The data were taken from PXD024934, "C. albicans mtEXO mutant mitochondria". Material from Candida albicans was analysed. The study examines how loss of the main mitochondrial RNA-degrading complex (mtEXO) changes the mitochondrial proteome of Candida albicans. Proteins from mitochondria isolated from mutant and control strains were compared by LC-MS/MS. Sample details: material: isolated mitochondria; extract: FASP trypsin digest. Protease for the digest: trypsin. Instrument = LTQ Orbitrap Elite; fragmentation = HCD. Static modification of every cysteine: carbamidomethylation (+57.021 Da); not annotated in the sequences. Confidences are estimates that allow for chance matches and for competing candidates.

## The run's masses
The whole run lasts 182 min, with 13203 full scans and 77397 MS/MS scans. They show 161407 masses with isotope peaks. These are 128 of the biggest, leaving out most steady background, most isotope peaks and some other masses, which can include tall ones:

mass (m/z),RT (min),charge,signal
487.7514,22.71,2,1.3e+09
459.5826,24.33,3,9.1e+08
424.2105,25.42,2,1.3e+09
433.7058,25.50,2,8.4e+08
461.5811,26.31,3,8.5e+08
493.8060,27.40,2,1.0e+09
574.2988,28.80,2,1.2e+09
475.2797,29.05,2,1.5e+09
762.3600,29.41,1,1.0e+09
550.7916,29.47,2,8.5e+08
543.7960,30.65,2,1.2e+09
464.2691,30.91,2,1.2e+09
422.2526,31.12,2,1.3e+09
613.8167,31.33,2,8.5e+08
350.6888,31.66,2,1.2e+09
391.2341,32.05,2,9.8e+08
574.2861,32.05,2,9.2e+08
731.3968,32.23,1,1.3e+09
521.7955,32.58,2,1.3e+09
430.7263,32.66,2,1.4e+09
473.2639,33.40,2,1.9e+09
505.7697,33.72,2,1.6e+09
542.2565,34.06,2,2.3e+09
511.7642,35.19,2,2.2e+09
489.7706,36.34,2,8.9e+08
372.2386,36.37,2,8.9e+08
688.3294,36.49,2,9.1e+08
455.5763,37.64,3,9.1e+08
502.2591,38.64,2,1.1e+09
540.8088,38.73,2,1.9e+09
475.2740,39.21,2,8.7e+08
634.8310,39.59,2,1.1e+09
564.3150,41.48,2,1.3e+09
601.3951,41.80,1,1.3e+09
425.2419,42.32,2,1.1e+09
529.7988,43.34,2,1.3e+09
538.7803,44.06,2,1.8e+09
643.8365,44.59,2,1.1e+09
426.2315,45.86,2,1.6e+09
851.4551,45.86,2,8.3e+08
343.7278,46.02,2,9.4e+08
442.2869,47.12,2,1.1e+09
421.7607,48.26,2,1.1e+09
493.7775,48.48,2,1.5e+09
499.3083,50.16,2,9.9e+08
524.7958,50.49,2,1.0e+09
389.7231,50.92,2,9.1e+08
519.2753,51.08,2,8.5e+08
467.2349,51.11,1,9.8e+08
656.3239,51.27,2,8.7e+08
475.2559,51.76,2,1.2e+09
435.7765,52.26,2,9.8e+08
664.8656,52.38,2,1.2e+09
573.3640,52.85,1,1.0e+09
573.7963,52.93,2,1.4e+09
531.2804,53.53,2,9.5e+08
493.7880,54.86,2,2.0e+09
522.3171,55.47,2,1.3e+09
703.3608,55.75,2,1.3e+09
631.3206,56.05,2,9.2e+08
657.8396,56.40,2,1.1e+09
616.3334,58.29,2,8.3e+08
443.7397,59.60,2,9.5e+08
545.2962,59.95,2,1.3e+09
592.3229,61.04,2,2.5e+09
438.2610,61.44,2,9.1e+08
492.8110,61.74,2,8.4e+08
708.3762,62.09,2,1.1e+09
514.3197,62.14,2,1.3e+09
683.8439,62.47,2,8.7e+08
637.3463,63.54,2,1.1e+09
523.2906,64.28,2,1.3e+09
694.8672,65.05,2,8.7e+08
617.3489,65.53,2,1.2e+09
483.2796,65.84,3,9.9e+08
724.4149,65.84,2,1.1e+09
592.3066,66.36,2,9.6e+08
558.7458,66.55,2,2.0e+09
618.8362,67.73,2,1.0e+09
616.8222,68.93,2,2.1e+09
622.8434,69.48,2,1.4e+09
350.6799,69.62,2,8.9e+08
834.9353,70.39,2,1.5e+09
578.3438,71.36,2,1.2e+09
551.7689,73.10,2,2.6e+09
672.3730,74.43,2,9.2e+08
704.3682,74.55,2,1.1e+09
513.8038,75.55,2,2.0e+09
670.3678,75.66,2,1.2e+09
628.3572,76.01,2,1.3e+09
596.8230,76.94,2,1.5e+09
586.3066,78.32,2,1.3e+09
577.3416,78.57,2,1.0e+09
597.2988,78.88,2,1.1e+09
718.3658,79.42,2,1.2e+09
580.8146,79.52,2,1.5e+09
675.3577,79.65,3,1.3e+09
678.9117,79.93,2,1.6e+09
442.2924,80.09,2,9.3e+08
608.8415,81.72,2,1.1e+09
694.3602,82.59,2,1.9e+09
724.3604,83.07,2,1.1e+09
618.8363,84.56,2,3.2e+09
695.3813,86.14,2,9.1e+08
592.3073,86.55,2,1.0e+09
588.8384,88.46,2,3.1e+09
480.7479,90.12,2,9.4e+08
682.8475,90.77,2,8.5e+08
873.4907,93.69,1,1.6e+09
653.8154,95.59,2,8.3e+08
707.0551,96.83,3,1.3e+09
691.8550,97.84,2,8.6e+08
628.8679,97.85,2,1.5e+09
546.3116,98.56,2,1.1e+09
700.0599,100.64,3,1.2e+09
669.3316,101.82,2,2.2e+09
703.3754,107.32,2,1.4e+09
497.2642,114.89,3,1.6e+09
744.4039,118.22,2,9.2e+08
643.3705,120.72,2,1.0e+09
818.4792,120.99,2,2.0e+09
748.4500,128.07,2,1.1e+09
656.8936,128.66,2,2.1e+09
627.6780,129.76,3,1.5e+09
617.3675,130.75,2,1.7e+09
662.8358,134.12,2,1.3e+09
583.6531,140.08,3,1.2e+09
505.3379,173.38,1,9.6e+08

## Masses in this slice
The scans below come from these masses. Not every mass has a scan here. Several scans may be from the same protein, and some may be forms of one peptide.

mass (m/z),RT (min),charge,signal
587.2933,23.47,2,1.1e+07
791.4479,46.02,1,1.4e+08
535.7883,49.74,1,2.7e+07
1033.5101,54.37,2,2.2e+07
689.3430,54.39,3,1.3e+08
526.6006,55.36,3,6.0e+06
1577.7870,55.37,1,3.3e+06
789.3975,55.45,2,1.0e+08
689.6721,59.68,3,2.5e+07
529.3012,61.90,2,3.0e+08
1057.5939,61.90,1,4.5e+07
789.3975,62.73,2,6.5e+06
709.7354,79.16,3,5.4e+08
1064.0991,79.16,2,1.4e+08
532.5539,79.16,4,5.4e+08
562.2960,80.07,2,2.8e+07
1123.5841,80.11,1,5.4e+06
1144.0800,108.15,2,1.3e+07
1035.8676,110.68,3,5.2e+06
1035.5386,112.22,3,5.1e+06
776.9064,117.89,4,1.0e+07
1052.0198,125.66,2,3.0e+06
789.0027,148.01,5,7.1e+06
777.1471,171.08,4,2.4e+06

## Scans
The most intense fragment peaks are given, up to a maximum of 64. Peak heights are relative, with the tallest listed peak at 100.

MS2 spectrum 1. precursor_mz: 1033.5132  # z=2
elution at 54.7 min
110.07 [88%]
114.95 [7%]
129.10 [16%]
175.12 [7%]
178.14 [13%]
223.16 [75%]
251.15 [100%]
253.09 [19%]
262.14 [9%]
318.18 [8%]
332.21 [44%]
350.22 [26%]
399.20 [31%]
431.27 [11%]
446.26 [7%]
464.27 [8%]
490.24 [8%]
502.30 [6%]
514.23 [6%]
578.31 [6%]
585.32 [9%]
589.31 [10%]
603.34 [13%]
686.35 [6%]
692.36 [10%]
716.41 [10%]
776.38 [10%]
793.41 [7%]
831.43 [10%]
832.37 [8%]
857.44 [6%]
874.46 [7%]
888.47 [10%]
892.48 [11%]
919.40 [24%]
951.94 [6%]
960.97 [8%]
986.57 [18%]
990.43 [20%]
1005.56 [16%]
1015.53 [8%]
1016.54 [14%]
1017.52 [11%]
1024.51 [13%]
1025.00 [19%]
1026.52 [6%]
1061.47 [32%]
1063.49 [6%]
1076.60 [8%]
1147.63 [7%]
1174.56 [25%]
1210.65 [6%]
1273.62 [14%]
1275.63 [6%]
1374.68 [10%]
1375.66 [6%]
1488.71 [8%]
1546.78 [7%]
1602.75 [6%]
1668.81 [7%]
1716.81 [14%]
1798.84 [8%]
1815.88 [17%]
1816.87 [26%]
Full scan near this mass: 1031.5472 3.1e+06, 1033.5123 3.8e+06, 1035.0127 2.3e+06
Rank 1: HLVNNNTVIAASGNFDHDK, 99%
Ion assignments: 251.15 b2; 110.07 immonium H; 223.16 a2; 332.21 b3-H2O; 1061.47 y10; 399.20 y3; 1816.87 y17 M+1; 350.22 b3; 1174.56 y11; 919.40 y8; 990.43 y9; 1025.00 p-NH3++; 253.09 internal DH; 1815.88 y17; 129.10 y1-H2O; 1005.56 b9; 1273.62 y12; 1716.81 y16; 1024.51 p-H2O++; 892.48 b8; 692.36 b6; 776.38 b7-NH3; 1374.68 y13; 262.14 y2; 464.27 b4; 1798.84 y17-NH3; 1076.60 b10; 1488.71 y14; 832.37 y7; 793.41 b7; 874.46 b8-H2O; 1147.63 b11; 578.31 b5; 514.23 y4; 951.94 b18-NH3++; 1602.75 y15

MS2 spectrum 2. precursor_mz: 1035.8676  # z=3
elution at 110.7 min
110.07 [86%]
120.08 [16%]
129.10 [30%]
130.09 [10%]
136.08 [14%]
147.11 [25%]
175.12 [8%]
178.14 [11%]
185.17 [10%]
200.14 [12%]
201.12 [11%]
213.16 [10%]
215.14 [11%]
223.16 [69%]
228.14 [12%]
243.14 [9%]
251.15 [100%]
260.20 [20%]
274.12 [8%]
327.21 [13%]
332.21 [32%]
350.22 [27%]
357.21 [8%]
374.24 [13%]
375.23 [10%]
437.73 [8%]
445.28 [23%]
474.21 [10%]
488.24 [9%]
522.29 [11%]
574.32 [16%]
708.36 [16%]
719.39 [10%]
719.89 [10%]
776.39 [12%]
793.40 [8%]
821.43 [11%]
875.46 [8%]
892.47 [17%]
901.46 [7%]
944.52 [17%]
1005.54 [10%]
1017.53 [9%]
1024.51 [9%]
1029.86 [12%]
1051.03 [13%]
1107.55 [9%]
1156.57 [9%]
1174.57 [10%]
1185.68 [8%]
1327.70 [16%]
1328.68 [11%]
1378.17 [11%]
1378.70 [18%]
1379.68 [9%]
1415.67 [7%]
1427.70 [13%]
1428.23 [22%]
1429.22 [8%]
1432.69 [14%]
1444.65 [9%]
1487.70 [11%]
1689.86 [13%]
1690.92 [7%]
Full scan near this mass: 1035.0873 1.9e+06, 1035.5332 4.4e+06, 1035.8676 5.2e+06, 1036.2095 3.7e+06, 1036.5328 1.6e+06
Relative to scan 1, this peptide measures about 1039.57 Da heavier. The peaks in common include that scan's b2, b3, b7, b8 and b9.
Rank 1: HLVNNNTVIAASGN(deam)FDHDKLADAIEANLK, 75%; alternatively HLVNNNTVIAASGNFDHDKLADAIEANLK at M+1, 5%; alternatively something else, 20%
Ion assignments, assuming the first: 251.15 b2; 110.07 immonium H; 223.16 a2; 332.21 b3-H2O; 129.10 y1-H2O; 350.22 b3; 147.11 y1; 445.28 y4; 1428.23 y27++; 260.20 y2; 1378.70 y26++; 944.52 y9; 892.47 b8; 120.08 immonium F; 574.32 y5; 327.21 internal LVN; 1051.03 y20++; 374.24 y3; 1029.86 p-H2O+++; 200.14 internal NL-CO; 228.14 internal NL; 776.39 b7-NH3; 201.12 internal TV; 215.14 internal IE-CO; 719.89 y13++ M+1; 130.09 y1-NH3; 185.17 internal LV-CO; 1174.57 b22++; 719.39 y13++; 213.16 internal LV; 1005.54 b9; 1107.55 y21++; 243.14 internal IE; 875.46 b8-NH3; 793.40 b7; 357.21 y3-NH3; 1185.68 y11; 437.73 b8-H2O++

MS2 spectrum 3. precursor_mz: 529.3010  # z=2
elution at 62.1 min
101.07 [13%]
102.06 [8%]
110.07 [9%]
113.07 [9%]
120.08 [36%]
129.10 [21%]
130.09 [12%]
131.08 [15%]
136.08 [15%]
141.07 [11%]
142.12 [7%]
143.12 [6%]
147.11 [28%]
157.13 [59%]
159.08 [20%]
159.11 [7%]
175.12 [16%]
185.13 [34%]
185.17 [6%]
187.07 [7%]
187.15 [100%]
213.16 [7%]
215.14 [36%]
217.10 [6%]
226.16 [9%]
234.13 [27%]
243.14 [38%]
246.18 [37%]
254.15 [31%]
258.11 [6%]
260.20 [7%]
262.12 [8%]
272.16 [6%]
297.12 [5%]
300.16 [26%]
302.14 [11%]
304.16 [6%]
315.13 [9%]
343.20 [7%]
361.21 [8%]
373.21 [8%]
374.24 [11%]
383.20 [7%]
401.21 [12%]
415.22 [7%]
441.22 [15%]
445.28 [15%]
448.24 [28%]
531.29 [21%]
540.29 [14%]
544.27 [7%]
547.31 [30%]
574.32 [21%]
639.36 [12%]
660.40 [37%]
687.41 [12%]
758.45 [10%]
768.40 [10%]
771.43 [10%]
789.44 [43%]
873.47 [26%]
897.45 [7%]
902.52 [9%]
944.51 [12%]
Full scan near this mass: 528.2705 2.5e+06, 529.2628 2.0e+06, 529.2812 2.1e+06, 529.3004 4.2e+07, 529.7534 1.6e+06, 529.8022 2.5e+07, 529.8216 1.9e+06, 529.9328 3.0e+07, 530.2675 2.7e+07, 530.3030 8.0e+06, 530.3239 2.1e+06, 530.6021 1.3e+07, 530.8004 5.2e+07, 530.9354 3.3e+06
Rank 1: LADAIEANLK, 99%
Ion assignments: 157.13 a2; 185.13 b2; 147.11 y1; 873.47 y8; 300.16 b3; 129.10 y1-H2O; 574.32 y5; 445.28 y4; 130.09 y1-NH3; 944.51 y9; 687.41 y6; 374.24 y3; 758.45 y7; 315.13 internal EAN; 102.06 immonium E; 260.20 y2; 272.16 a3; 258.11 internal ADA; 297.12 internal EAN-H2O

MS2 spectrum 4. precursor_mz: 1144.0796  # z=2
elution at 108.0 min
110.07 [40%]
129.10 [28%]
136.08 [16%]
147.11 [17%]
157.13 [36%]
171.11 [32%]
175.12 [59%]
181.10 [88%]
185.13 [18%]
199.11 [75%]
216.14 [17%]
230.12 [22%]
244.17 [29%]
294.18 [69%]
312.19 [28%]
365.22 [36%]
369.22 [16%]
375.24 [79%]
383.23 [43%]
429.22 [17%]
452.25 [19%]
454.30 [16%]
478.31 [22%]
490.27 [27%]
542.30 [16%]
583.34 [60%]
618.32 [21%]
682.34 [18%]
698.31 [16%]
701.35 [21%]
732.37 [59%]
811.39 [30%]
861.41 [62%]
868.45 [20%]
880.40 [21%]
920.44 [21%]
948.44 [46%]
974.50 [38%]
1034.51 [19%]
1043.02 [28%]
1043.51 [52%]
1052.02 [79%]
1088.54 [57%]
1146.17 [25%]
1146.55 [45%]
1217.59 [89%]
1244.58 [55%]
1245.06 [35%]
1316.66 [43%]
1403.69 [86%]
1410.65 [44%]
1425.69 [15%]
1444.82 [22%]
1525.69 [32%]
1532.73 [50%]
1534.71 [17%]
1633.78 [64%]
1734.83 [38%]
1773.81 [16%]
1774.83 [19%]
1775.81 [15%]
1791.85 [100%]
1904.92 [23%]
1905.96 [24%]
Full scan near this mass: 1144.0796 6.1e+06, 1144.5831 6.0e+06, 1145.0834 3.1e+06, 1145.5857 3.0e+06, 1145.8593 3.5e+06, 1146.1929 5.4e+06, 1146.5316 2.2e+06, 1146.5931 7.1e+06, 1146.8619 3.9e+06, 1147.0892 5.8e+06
Rank 1: ALPTLGTTESVENLENQDSLR, 99%
Ion assignments: 1791.85 y16; 1217.59 y10; 181.10 internal PT-H2O; 1403.69 y12; 375.24 y3; 1052.02 y19++; 199.11 internal PT; 294.18 internal LPT-H2O; 1633.78 y14; 861.41 y7; 732.37 y6; 175.12 y1; 1088.54 y9; 1043.51 y19-NH3++; 1532.73 y13; 383.23 b4; 1316.66 y11; 974.50 y8; 1734.83 y15; 365.22 b4-H2O; 157.13 a2; 171.11 internal LG; 1043.02 y19-H2O++; 312.19 internal LPT; 490.27 y4; 1904.92 y17; 478.31 b5-H2O; 618.32 y5; 1774.83 y16-NH3; 185.13 b2; 369.22 internal PTLG

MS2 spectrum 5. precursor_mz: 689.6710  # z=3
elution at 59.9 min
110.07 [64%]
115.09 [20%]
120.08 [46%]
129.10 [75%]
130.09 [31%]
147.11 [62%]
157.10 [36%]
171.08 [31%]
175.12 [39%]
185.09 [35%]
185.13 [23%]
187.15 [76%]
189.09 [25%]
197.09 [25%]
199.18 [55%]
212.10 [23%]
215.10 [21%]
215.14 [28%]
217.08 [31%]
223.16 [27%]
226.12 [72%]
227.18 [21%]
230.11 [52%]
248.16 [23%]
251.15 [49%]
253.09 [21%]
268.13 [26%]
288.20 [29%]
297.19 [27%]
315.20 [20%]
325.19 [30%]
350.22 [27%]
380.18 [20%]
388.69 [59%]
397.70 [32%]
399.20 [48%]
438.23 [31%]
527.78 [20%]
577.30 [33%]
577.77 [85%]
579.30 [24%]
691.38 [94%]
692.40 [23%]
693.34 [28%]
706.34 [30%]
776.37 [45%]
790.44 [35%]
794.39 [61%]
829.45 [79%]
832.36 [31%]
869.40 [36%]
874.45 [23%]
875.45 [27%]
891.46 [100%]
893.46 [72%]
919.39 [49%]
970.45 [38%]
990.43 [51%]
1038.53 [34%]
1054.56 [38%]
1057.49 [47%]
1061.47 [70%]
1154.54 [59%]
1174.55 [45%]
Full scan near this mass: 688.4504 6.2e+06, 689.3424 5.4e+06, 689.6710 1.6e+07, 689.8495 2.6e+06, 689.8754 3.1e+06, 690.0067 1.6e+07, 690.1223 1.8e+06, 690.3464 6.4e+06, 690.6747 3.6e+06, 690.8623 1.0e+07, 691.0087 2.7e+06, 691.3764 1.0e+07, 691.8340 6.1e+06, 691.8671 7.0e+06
Compared with scan 1, this peptide measures about 0.98 Da heavier. Recurring here: scan 1's b2, b3, y3, y7, y8, y9, y10 and y11. Shifted by that mass: scan 1's b5 to 579.30, b6 to 693.34, b7 to 794.39, b8 to 893.46.
Rank 1: HLVNN(deam)NTVIAASGNFDHDK, 65%; alternatively HLVN(deam)NNTVIAASGNFDHDK, 30%
Ion assignments, assuming the first: 129.10 y1-H2O; 893.46 b8; 1061.47 y10; 110.07 immonium H; 147.11 y1; 794.39 b7; 388.69 b7-H2O++; 230.11 internal AAS; 990.43 y9; 919.39 y8; 251.15 b2; 399.20 y3; 120.08 immonium F; 1174.55 y11; 776.37 b7-H2O; 397.70 b7++; 130.09 y1-NH3; 832.36 y7; 438.23 b8-H2O++; 693.34 b6; 223.16 a2; 350.22 b3; 875.45 b8-H2O; 579.30 b5; 212.10 internal AAS-H2O

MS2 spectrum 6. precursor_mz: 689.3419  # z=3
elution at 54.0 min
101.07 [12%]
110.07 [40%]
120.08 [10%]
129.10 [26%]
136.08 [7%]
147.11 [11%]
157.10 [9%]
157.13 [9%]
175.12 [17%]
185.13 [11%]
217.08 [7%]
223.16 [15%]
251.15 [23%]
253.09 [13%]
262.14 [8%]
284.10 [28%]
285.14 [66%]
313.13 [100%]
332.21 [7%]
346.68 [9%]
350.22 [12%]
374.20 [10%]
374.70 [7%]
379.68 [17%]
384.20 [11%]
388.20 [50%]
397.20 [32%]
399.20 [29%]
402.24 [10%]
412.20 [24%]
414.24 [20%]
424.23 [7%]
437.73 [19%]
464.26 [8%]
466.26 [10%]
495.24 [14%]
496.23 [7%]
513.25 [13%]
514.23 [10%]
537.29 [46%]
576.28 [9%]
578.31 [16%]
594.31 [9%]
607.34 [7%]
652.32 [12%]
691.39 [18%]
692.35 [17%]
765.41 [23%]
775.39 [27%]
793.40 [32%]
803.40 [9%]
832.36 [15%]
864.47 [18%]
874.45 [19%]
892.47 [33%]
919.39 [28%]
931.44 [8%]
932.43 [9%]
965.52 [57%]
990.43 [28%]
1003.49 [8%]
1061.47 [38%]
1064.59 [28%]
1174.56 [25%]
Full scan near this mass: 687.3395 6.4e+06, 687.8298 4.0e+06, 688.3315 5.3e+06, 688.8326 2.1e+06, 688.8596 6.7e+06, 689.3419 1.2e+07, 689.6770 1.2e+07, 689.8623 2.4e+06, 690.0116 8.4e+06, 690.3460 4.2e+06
The same neutral mass as scan 1, at another charge. Shared peaks include that scan's y2, y3, y4, y7, y8, y9, y10 and y11.
Rank 1: HLVNNNTVIAASGNFDHDK, 99%
Ion assignments: 388.20 b7-H2O++; 110.07 immonium H; 1061.47 y10; 892.47 b8; 793.40 b7; 397.20 b7++; 399.20 y3; 990.43 y9; 919.39 y8; 775.39 b7-H2O; 129.10 y1-H2O; 1174.56 y11; 251.15 b2; 765.41 a7; 437.73 b8-H2O++; 864.47 a8; 692.35 b6; 578.31 b5; 223.16 a2; 832.36 y7; 253.09 internal DH; 350.22 b3; 185.13 internal IA; 147.11 y1; 514.23 y4; 120.08 immonium F; 157.13 internal IA-CO; 346.68 b6++; 262.14 y2; 464.26 b4; 332.21 b3-H2O

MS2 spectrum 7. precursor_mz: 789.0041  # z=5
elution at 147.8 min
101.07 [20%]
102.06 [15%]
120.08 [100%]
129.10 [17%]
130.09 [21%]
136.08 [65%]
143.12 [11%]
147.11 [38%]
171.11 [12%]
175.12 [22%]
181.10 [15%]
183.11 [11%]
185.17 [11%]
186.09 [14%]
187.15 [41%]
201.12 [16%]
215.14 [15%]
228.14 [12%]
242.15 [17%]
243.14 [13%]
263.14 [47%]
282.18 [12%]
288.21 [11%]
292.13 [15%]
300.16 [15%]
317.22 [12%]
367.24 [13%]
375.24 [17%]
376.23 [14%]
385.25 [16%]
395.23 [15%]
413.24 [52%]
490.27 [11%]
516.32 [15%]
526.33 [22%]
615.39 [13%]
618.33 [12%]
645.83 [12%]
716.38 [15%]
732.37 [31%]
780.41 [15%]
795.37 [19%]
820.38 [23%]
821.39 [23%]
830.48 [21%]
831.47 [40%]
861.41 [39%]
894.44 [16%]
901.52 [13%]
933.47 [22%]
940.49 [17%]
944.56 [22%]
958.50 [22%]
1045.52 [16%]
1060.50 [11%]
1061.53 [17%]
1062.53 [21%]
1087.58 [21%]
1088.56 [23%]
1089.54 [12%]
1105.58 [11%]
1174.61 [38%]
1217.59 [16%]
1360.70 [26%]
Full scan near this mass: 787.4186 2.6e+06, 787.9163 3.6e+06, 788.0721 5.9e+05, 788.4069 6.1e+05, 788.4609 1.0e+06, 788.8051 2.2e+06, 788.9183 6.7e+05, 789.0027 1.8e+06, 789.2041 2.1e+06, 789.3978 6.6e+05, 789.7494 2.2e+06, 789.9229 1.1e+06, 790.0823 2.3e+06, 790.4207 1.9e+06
Rank 1: VLSHLYSSAFQGYSLALPTLGTTESVENLENQDSLR at M+1, 90%
Ion assignments: 120.08 immonium F; 136.08 immonium Y; 861.41 y7; 732.37 y6; 958.50 b9; 175.12 y1; 101.07 immonium Q; 940.49 b9-H2O; 375.24 y3; 1217.59 y10; 385.25 internal SLAL; 102.06 immonium E; 618.33 y5; 645.83 b12++; 282.18 b3-H2O; 1105.58 b10; 490.27 y4; 288.21 y2; 185.17 a2

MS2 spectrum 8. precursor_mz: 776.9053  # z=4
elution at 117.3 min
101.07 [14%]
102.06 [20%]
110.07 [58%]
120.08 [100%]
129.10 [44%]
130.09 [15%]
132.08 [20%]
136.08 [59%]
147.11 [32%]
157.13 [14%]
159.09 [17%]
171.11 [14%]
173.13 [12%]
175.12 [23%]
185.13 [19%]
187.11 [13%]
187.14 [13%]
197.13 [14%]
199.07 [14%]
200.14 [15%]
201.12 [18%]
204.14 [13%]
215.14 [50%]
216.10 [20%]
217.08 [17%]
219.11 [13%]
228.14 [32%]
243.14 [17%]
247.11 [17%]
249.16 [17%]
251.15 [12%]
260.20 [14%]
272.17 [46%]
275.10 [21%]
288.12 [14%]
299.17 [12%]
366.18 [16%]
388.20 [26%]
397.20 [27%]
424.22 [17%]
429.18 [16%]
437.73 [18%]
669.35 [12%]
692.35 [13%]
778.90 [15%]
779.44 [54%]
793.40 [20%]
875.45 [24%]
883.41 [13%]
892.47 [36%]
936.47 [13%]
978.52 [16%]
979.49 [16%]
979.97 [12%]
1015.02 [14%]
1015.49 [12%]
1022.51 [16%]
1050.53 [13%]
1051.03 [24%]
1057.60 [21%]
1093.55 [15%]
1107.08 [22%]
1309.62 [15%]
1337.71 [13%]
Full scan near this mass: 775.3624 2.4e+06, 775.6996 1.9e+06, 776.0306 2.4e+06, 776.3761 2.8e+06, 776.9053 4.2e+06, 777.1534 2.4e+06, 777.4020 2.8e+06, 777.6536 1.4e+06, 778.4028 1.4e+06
Against scan 1, the neutral mass is about 1038.58 Da heavier. Recurring here: that scan's b2, b6, b7 and b8.
Rank 1: HLVNNNTVIAASGNFDHDKLADAIEANLK, 90%
Ion assignments: 120.08 immonium F; 110.07 immonium H; 129.10 y1-H2O; 892.47 b8; 147.11 y1; 397.20 b7++; 388.20 b7-H2O++; 875.45 b8-NH3; 1051.03 y20++ M+1; 1107.08 y21++; 1057.60 y10; 793.40 b7; 102.06 immonium E; 216.10 internal ASG; 437.73 b8-H2O++; 979.49 y18++; 130.09 y1-NH3; 260.20 y2; 692.35 b6; 1050.53 y20++; 299.17 internal ANL; 251.15 b2

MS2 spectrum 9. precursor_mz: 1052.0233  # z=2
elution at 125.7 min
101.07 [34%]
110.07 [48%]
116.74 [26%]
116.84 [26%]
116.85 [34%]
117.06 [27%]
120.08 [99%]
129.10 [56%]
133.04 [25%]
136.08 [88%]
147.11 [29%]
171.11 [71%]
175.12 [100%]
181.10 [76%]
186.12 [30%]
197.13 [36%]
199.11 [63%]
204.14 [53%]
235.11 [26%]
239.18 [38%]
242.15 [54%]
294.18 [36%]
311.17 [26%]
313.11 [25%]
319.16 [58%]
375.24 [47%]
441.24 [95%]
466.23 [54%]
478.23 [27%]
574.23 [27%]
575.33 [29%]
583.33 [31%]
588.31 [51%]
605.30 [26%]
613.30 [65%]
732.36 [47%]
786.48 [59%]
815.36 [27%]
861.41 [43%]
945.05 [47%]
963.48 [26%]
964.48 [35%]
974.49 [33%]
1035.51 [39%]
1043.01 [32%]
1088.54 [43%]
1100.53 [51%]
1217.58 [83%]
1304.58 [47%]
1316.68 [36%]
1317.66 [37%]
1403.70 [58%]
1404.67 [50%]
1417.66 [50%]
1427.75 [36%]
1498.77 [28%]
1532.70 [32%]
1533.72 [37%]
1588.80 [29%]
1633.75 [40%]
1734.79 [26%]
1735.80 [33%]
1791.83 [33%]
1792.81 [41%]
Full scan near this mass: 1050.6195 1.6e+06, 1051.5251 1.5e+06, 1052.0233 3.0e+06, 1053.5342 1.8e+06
Relative to scan 4, the neutral mass is about 184.11 Da lighter. Recurring here: that scan's y7, y8, y9, y10, y12, y13, y14 and y16.
Rank 1: PTLGTTESVENLENQDSLR, 99%
Ion assignments: 175.12 y1; 1217.58 y10; 181.10 b2-H2O; 171.11 a2; 199.11 b2; 1403.70 y12; 375.24 y3; 732.36 y6; 861.41 y7; 1088.54 y9; 1633.75 y14; 294.18 b3-H2O; 101.07 immonium Q; 1735.80 y15 M+1; 974.49 y8; 1791.83 y16; 1532.70 y13; 1043.01 p-H2O++; 1734.79 y15

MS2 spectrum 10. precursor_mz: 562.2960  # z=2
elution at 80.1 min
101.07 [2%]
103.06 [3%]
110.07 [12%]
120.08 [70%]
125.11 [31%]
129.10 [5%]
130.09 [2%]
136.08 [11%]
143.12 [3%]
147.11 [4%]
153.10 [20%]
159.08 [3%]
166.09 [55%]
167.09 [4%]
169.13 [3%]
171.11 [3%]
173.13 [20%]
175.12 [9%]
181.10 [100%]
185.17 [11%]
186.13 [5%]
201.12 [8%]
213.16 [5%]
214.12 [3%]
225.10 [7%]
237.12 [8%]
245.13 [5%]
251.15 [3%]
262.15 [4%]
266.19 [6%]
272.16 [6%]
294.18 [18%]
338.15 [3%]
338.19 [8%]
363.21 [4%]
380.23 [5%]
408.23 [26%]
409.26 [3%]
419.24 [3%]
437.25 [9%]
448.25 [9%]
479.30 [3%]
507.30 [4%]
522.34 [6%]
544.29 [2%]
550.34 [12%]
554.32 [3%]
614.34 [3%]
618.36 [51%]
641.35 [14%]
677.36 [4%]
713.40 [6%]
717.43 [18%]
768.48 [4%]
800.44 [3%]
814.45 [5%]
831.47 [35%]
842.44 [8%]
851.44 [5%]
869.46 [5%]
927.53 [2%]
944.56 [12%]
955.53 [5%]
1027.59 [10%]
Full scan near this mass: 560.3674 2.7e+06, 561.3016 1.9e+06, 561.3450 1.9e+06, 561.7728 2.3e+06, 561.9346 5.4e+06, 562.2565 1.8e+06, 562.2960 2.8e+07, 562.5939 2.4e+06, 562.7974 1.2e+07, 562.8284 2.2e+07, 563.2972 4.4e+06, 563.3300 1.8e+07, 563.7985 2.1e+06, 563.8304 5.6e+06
Rank 1: VLSHLYSSAF, 99%
Ion assignments: 120.08 immonium F; 166.09 y1; 110.07 immonium H; 550.34 b5; 185.17 a2; 136.08 immonium Y; 437.25 b4; 338.19 internal LSH; 237.12 y2; 713.40 b6; 522.34 a5; 213.16 b2; 869.46 b8-H2O; 800.44 b7; 419.24 b4-H2O

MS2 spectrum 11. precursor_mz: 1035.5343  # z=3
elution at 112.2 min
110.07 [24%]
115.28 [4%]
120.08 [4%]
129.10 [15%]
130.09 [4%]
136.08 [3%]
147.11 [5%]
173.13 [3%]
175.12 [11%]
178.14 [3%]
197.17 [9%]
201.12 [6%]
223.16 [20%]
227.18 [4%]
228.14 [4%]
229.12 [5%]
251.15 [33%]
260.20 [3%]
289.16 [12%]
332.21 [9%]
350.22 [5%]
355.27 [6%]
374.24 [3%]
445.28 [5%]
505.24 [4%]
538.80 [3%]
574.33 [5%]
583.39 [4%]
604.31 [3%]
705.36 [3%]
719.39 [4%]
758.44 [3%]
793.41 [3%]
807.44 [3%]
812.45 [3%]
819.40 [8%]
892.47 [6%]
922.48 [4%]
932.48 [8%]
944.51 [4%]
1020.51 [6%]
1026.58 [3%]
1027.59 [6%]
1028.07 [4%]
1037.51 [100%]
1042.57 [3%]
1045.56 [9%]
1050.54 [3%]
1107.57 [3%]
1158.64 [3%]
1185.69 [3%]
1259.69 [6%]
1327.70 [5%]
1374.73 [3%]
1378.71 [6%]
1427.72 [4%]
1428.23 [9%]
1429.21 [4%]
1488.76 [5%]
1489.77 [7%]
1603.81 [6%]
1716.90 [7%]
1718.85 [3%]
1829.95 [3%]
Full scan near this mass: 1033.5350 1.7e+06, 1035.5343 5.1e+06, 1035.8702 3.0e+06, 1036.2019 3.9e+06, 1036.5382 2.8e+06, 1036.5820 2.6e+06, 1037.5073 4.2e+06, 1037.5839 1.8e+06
The same neutral mass as scan 8, in a different charge state, but 5 min earlier. Shared peaks include that scan's b2, b7, b8, y1, y2 and y20++.
Rank 1: HLVNNNTVIAASGNFDHDKLADAIEANLK, 99%
Ion assignments: 251.15 b2; 110.07 immonium H; 223.16 a2; 129.10 y1-H2O; 332.21 b3-H2O; 1428.23 y27++ M+1; 892.47 b8; 350.22 b3; 147.11 y1; 445.28 y4; 574.33 y5; 1427.72 y27++; 120.08 immonium F; 944.51 y9; 719.39 y13++; 130.09 y1-NH3; 260.20 y2; 1107.57 b21-H2O++; 758.44 y7; 793.41 b7; 1050.54 y20++; 1185.69 y11; 538.80 b10++; 374.24 y3

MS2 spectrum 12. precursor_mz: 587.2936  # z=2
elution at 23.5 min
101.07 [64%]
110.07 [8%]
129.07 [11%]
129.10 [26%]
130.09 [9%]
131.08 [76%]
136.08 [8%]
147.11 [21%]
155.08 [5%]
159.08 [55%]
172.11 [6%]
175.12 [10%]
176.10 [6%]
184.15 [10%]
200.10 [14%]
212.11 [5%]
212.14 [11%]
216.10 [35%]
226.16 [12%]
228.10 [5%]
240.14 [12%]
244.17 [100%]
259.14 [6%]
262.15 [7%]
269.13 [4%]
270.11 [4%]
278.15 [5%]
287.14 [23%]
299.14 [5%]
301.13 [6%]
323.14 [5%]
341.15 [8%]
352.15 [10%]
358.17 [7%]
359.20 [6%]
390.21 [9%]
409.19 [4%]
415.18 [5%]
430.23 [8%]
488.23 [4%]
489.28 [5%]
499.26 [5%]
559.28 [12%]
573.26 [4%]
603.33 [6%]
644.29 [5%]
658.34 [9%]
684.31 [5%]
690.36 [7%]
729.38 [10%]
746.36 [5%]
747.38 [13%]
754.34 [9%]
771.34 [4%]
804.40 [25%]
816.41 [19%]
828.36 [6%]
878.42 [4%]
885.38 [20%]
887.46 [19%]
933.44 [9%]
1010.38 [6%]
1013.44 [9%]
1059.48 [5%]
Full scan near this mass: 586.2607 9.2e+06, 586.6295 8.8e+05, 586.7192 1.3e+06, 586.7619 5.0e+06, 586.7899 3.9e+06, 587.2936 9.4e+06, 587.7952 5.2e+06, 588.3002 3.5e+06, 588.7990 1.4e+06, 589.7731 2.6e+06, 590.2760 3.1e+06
Rank 1: SAQASAVEADPK, 99%
Ion assignments: 244.17 y2; 131.08 a2; 101.07 immonium Q; 159.08 b2; 129.10 y1-H2O; 287.14 b3; 147.11 y1; 816.41 y8; 887.46 y9; 200.10 internal AQ; 559.28 y5; 226.16 y2-H2O; 729.38 y7; 130.09 y1-NH3; 658.34 y6; 341.15 b4-NH3; 430.23 y4; 358.17 b4; 259.14 a3; 172.11 internal AQ-CO; 359.20 y3; 499.26 y10-H2O++; 415.18 internal VEAD; 270.11 b3-NH3; 269.13 b3-H2O

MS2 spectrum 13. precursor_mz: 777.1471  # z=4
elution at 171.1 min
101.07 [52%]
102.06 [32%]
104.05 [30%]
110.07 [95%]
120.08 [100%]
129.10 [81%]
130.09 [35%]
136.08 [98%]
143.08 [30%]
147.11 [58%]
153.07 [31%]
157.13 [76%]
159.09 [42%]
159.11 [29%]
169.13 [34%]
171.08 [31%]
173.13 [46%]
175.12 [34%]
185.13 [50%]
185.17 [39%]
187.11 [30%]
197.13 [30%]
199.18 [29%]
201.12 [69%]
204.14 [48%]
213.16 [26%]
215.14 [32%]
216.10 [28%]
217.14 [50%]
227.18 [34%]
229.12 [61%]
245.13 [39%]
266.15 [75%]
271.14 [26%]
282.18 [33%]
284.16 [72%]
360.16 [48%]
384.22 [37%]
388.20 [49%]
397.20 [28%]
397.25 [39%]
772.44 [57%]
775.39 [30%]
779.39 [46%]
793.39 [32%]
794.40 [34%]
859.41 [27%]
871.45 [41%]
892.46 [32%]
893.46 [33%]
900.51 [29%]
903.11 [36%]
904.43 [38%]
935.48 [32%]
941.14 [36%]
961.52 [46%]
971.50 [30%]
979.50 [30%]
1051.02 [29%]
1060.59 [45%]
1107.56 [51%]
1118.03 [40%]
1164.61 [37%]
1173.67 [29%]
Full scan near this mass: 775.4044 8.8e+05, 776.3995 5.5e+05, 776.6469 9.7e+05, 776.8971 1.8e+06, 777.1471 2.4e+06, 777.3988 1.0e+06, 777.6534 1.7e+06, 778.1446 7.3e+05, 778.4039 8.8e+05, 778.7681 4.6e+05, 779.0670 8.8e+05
Rank 1: HLVNNNTVIAASGN(deam)FDHDKLADAIEANLK, 25%; alternatively HLVNNNTVIAASGNFDHDKLADAIEAN(deam)LK, 20%; alternatively something else, 55%
Ion assignments, assuming the first: 120.08 immonium F; 110.07 immonium H; 129.10 y1-H2O; 147.11 y1; 1107.56 y21++; 388.20 b7-H2O++; 130.09 y1-NH3; 893.46 b8 M+1; 892.46 b8; 793.39 b7; 102.06 immonium E; 775.39 b7-H2O; 1051.02 y20++; 397.20 b7++

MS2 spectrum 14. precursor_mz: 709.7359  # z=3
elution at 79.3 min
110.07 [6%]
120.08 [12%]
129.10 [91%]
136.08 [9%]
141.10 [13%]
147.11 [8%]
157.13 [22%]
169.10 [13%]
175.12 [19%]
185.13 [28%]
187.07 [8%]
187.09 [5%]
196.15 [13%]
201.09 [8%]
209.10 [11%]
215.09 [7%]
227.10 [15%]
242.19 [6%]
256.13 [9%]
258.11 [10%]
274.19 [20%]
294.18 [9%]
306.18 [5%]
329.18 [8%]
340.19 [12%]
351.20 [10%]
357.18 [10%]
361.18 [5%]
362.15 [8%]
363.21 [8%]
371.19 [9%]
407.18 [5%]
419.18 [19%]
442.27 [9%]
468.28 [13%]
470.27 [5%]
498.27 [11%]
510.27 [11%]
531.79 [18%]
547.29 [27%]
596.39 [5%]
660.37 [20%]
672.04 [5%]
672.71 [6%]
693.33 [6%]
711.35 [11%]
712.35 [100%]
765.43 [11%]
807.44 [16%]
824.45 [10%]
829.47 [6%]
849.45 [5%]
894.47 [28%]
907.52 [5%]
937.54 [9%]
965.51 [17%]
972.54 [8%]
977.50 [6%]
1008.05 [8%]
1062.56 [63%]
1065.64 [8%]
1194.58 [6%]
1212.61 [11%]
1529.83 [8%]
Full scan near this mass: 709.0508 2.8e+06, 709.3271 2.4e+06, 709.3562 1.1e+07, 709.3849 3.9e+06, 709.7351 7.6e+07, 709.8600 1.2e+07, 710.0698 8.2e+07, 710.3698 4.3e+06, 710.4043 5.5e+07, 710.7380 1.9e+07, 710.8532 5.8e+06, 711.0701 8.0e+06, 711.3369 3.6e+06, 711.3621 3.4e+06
Rank 1: IAEGVKPEIKPASFLGSEVR, 99%
Ion assignments: 1062.56 y10; 894.47 y8; 185.13 b2; 547.29 y5; 157.13 a2; 660.37 y6; 274.19 y2; 175.12 y1; 531.79 y10++; 965.51 y9; 807.44 y7; 468.28 internal KPEI; 340.19 internal PEI; 120.08 immonium F; 765.43 y14++; 357.18 internal AEGV; 258.11 internal AEG; 824.45 b8; 371.19 b4; 442.27 a5; 256.13 internal PAS; 937.54 b9; 1065.64 b10; 829.47 y15++; 907.52 y17++; 470.27 b5; 672.04 y19+++

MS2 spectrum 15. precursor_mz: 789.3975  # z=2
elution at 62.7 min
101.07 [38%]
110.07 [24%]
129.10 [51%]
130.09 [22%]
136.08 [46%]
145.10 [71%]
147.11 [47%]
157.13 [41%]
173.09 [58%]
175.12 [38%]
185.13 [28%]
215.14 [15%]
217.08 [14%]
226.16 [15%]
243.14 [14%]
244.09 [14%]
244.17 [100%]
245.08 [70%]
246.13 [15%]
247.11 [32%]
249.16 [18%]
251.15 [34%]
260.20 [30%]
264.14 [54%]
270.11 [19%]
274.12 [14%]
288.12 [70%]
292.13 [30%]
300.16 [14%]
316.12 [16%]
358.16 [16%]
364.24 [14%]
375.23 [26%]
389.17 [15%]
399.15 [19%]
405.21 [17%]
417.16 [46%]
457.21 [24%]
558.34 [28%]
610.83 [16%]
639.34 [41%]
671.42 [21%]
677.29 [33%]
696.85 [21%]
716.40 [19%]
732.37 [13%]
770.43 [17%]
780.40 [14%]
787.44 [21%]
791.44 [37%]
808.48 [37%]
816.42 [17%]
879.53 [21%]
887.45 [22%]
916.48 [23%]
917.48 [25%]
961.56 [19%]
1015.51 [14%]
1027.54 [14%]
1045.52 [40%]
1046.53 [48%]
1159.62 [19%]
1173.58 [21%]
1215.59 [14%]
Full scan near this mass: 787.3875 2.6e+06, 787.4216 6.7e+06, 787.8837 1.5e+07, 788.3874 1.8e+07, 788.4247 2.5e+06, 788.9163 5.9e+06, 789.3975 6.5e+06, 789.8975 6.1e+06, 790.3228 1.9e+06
Relative to scan 12, the neutral mass is about 404.21 Da heavier. Shared peaks include that scan's y1, y2, y8 and y9.
Rank 1: QYLSAQASAVEADPK, 99%
Ion assignments: 244.17 y2; 264.14 a2; 129.10 y1-H2O; 147.11 y1; 136.08 immonium Y; 101.07 a1; 292.13 b2; 887.45 y9; 130.09 y1-NH3; 1173.58 y12; 405.21 b3; 816.42 y8; 316.12 internal EAD; 226.16 y2-H2O; 1015.51 y10; 300.16 internal AVE; 780.40 p-H2O++; 274.12 b2-H2O
Probable co-eluting peptide: TADEIEEANQVDIK [z=2] - 173.09 b2; 260.20 y2; 288.12 b3; 375.23 y3; 417.16 b4; 716.40 y6; 916.48 y8; 1045.52 y9

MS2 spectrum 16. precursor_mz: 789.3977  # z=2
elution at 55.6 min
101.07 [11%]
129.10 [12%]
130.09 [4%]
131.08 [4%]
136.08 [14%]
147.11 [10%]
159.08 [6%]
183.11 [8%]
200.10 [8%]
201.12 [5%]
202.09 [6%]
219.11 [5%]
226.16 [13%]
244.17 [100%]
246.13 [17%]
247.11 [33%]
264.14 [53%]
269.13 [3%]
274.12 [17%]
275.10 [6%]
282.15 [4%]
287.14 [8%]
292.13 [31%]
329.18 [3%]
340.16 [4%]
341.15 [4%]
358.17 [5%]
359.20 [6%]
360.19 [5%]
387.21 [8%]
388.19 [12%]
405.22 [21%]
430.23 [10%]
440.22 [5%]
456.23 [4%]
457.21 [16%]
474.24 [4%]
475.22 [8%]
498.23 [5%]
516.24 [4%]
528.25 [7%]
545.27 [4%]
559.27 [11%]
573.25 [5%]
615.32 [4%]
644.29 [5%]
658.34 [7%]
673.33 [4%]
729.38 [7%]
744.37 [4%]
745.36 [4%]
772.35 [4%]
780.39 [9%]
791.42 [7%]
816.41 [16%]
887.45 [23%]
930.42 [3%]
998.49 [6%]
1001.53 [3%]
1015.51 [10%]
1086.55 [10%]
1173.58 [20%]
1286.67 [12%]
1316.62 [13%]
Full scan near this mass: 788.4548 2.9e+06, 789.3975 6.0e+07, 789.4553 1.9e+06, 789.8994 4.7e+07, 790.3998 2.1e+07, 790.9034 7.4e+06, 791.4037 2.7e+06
Same precursor as scan 15, but 7 min earlier. Recurring here: scan 15's b2, b3, y1, y2, y8, y9, y10 and y12.
Rank 1: QYLSAQASAVEADPK, 99%
Ion assignments: 244.17 y2; 264.14 a2; 292.13 b2; 887.45 y9; 405.22 b3; 1173.58 y12; 274.12 b2-H2O; 816.41 y8; 136.08 immonium Y; 1316.62 b13-H2O; 226.16 y2-H2O; 388.19 b3-NH3; 129.10 y1-H2O; 1286.67 y13; 101.07 a1; 559.27 y5; 147.11 y1; 1086.55 y11; 430.23 y4; 1015.51 y10; 780.39 p-H2O++; 183.11 internal LS-H2O; 287.14 internal SAQ; 475.22 b4-NH3; 387.21 b3-H2O; 200.10 internal AQ; 658.34 y6; 729.38 y7; 159.08 internal SA; 359.20 y3; 998.49 y10-NH3; 358.17 internal SAQA; 201.12 internal LS; 131.08 internal SA-CO; 545.27 b5-H2O; 673.33 b6-H2O; 130.09 y1-NH3; 474.24 b4-H2O; 744.37 b7-H2O; 269.13 internal SAQ-H2O; 329.18 internal ASAV

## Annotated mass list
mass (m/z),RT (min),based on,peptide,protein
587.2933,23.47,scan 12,SAQASAVEADPK,COR1
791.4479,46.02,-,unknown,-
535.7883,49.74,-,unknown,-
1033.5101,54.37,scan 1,HLVNNNTVIAASGNFDHDK,COR1
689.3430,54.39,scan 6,HLVNNNTVIAASGNFDHDK,COR1
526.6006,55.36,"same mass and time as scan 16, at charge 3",QYLSAQASAVEADPK,COR1
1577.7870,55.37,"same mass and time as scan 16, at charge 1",QYLSAQASAVEADPK,COR1
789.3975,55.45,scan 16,QYLSAQASAVEADPK,COR1
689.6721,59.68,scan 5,HLVNN(deam)NTVIAASGNFDHDK (site uncertain),COR1
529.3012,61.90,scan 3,LADAIEANLK,COR1
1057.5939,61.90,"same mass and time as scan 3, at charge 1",LADAIEANLK,COR1
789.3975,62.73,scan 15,QYLSAQASAVEADPK,COR1
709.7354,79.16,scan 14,IAEGVKPEIKPASFLGSEVR,COR1
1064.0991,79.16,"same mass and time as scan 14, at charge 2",IAEGVKPEIKPASFLGSEVR,COR1
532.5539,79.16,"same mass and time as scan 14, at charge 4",IAEGVKPEIKPASFLGSEVR,COR1
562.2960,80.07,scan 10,VLSHLYSSAF,COR1
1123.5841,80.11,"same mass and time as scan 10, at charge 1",VLSHLYSSAF,COR1
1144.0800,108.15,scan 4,ALPTLGTTESVENLENQDSLR,COR1
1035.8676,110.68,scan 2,HLVNNNTVIAASGN(deam)FDHDKLADAIEANLK (uncertain),"COR1, if the peptide is right"
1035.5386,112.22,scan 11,HLVNNNTVIAASGNFDHDKLADAIEANLK,COR1
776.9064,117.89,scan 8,HLVNNNTVIAASGNFDHDKLADAIEANLK,COR1
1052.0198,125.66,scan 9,PTLGTTESVENLENQDSLR,COR1
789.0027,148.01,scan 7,VLSHLYSSAFQGYSLALPTLGTTESVENLENQDSLR at M+1,COR1
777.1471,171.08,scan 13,HLVNNNTVIAASGN(deam)FDHDKLADAIEANLK (only a guess),"COR1, if the peptide is right"

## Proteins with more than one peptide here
- Scans 1, 3, 4, 5, 6, 7, 8, 9, 10, 11, 12, 14, 15 and 16: 10 peptides of Cytochrome b-c1 complex reductase subunit, mitochondrial (COR1, A0A1D8PP59). These scans cover residues 129-143, 146-181 and 186-234 of its 439 residues. Scans 2 and 13 may belong here too.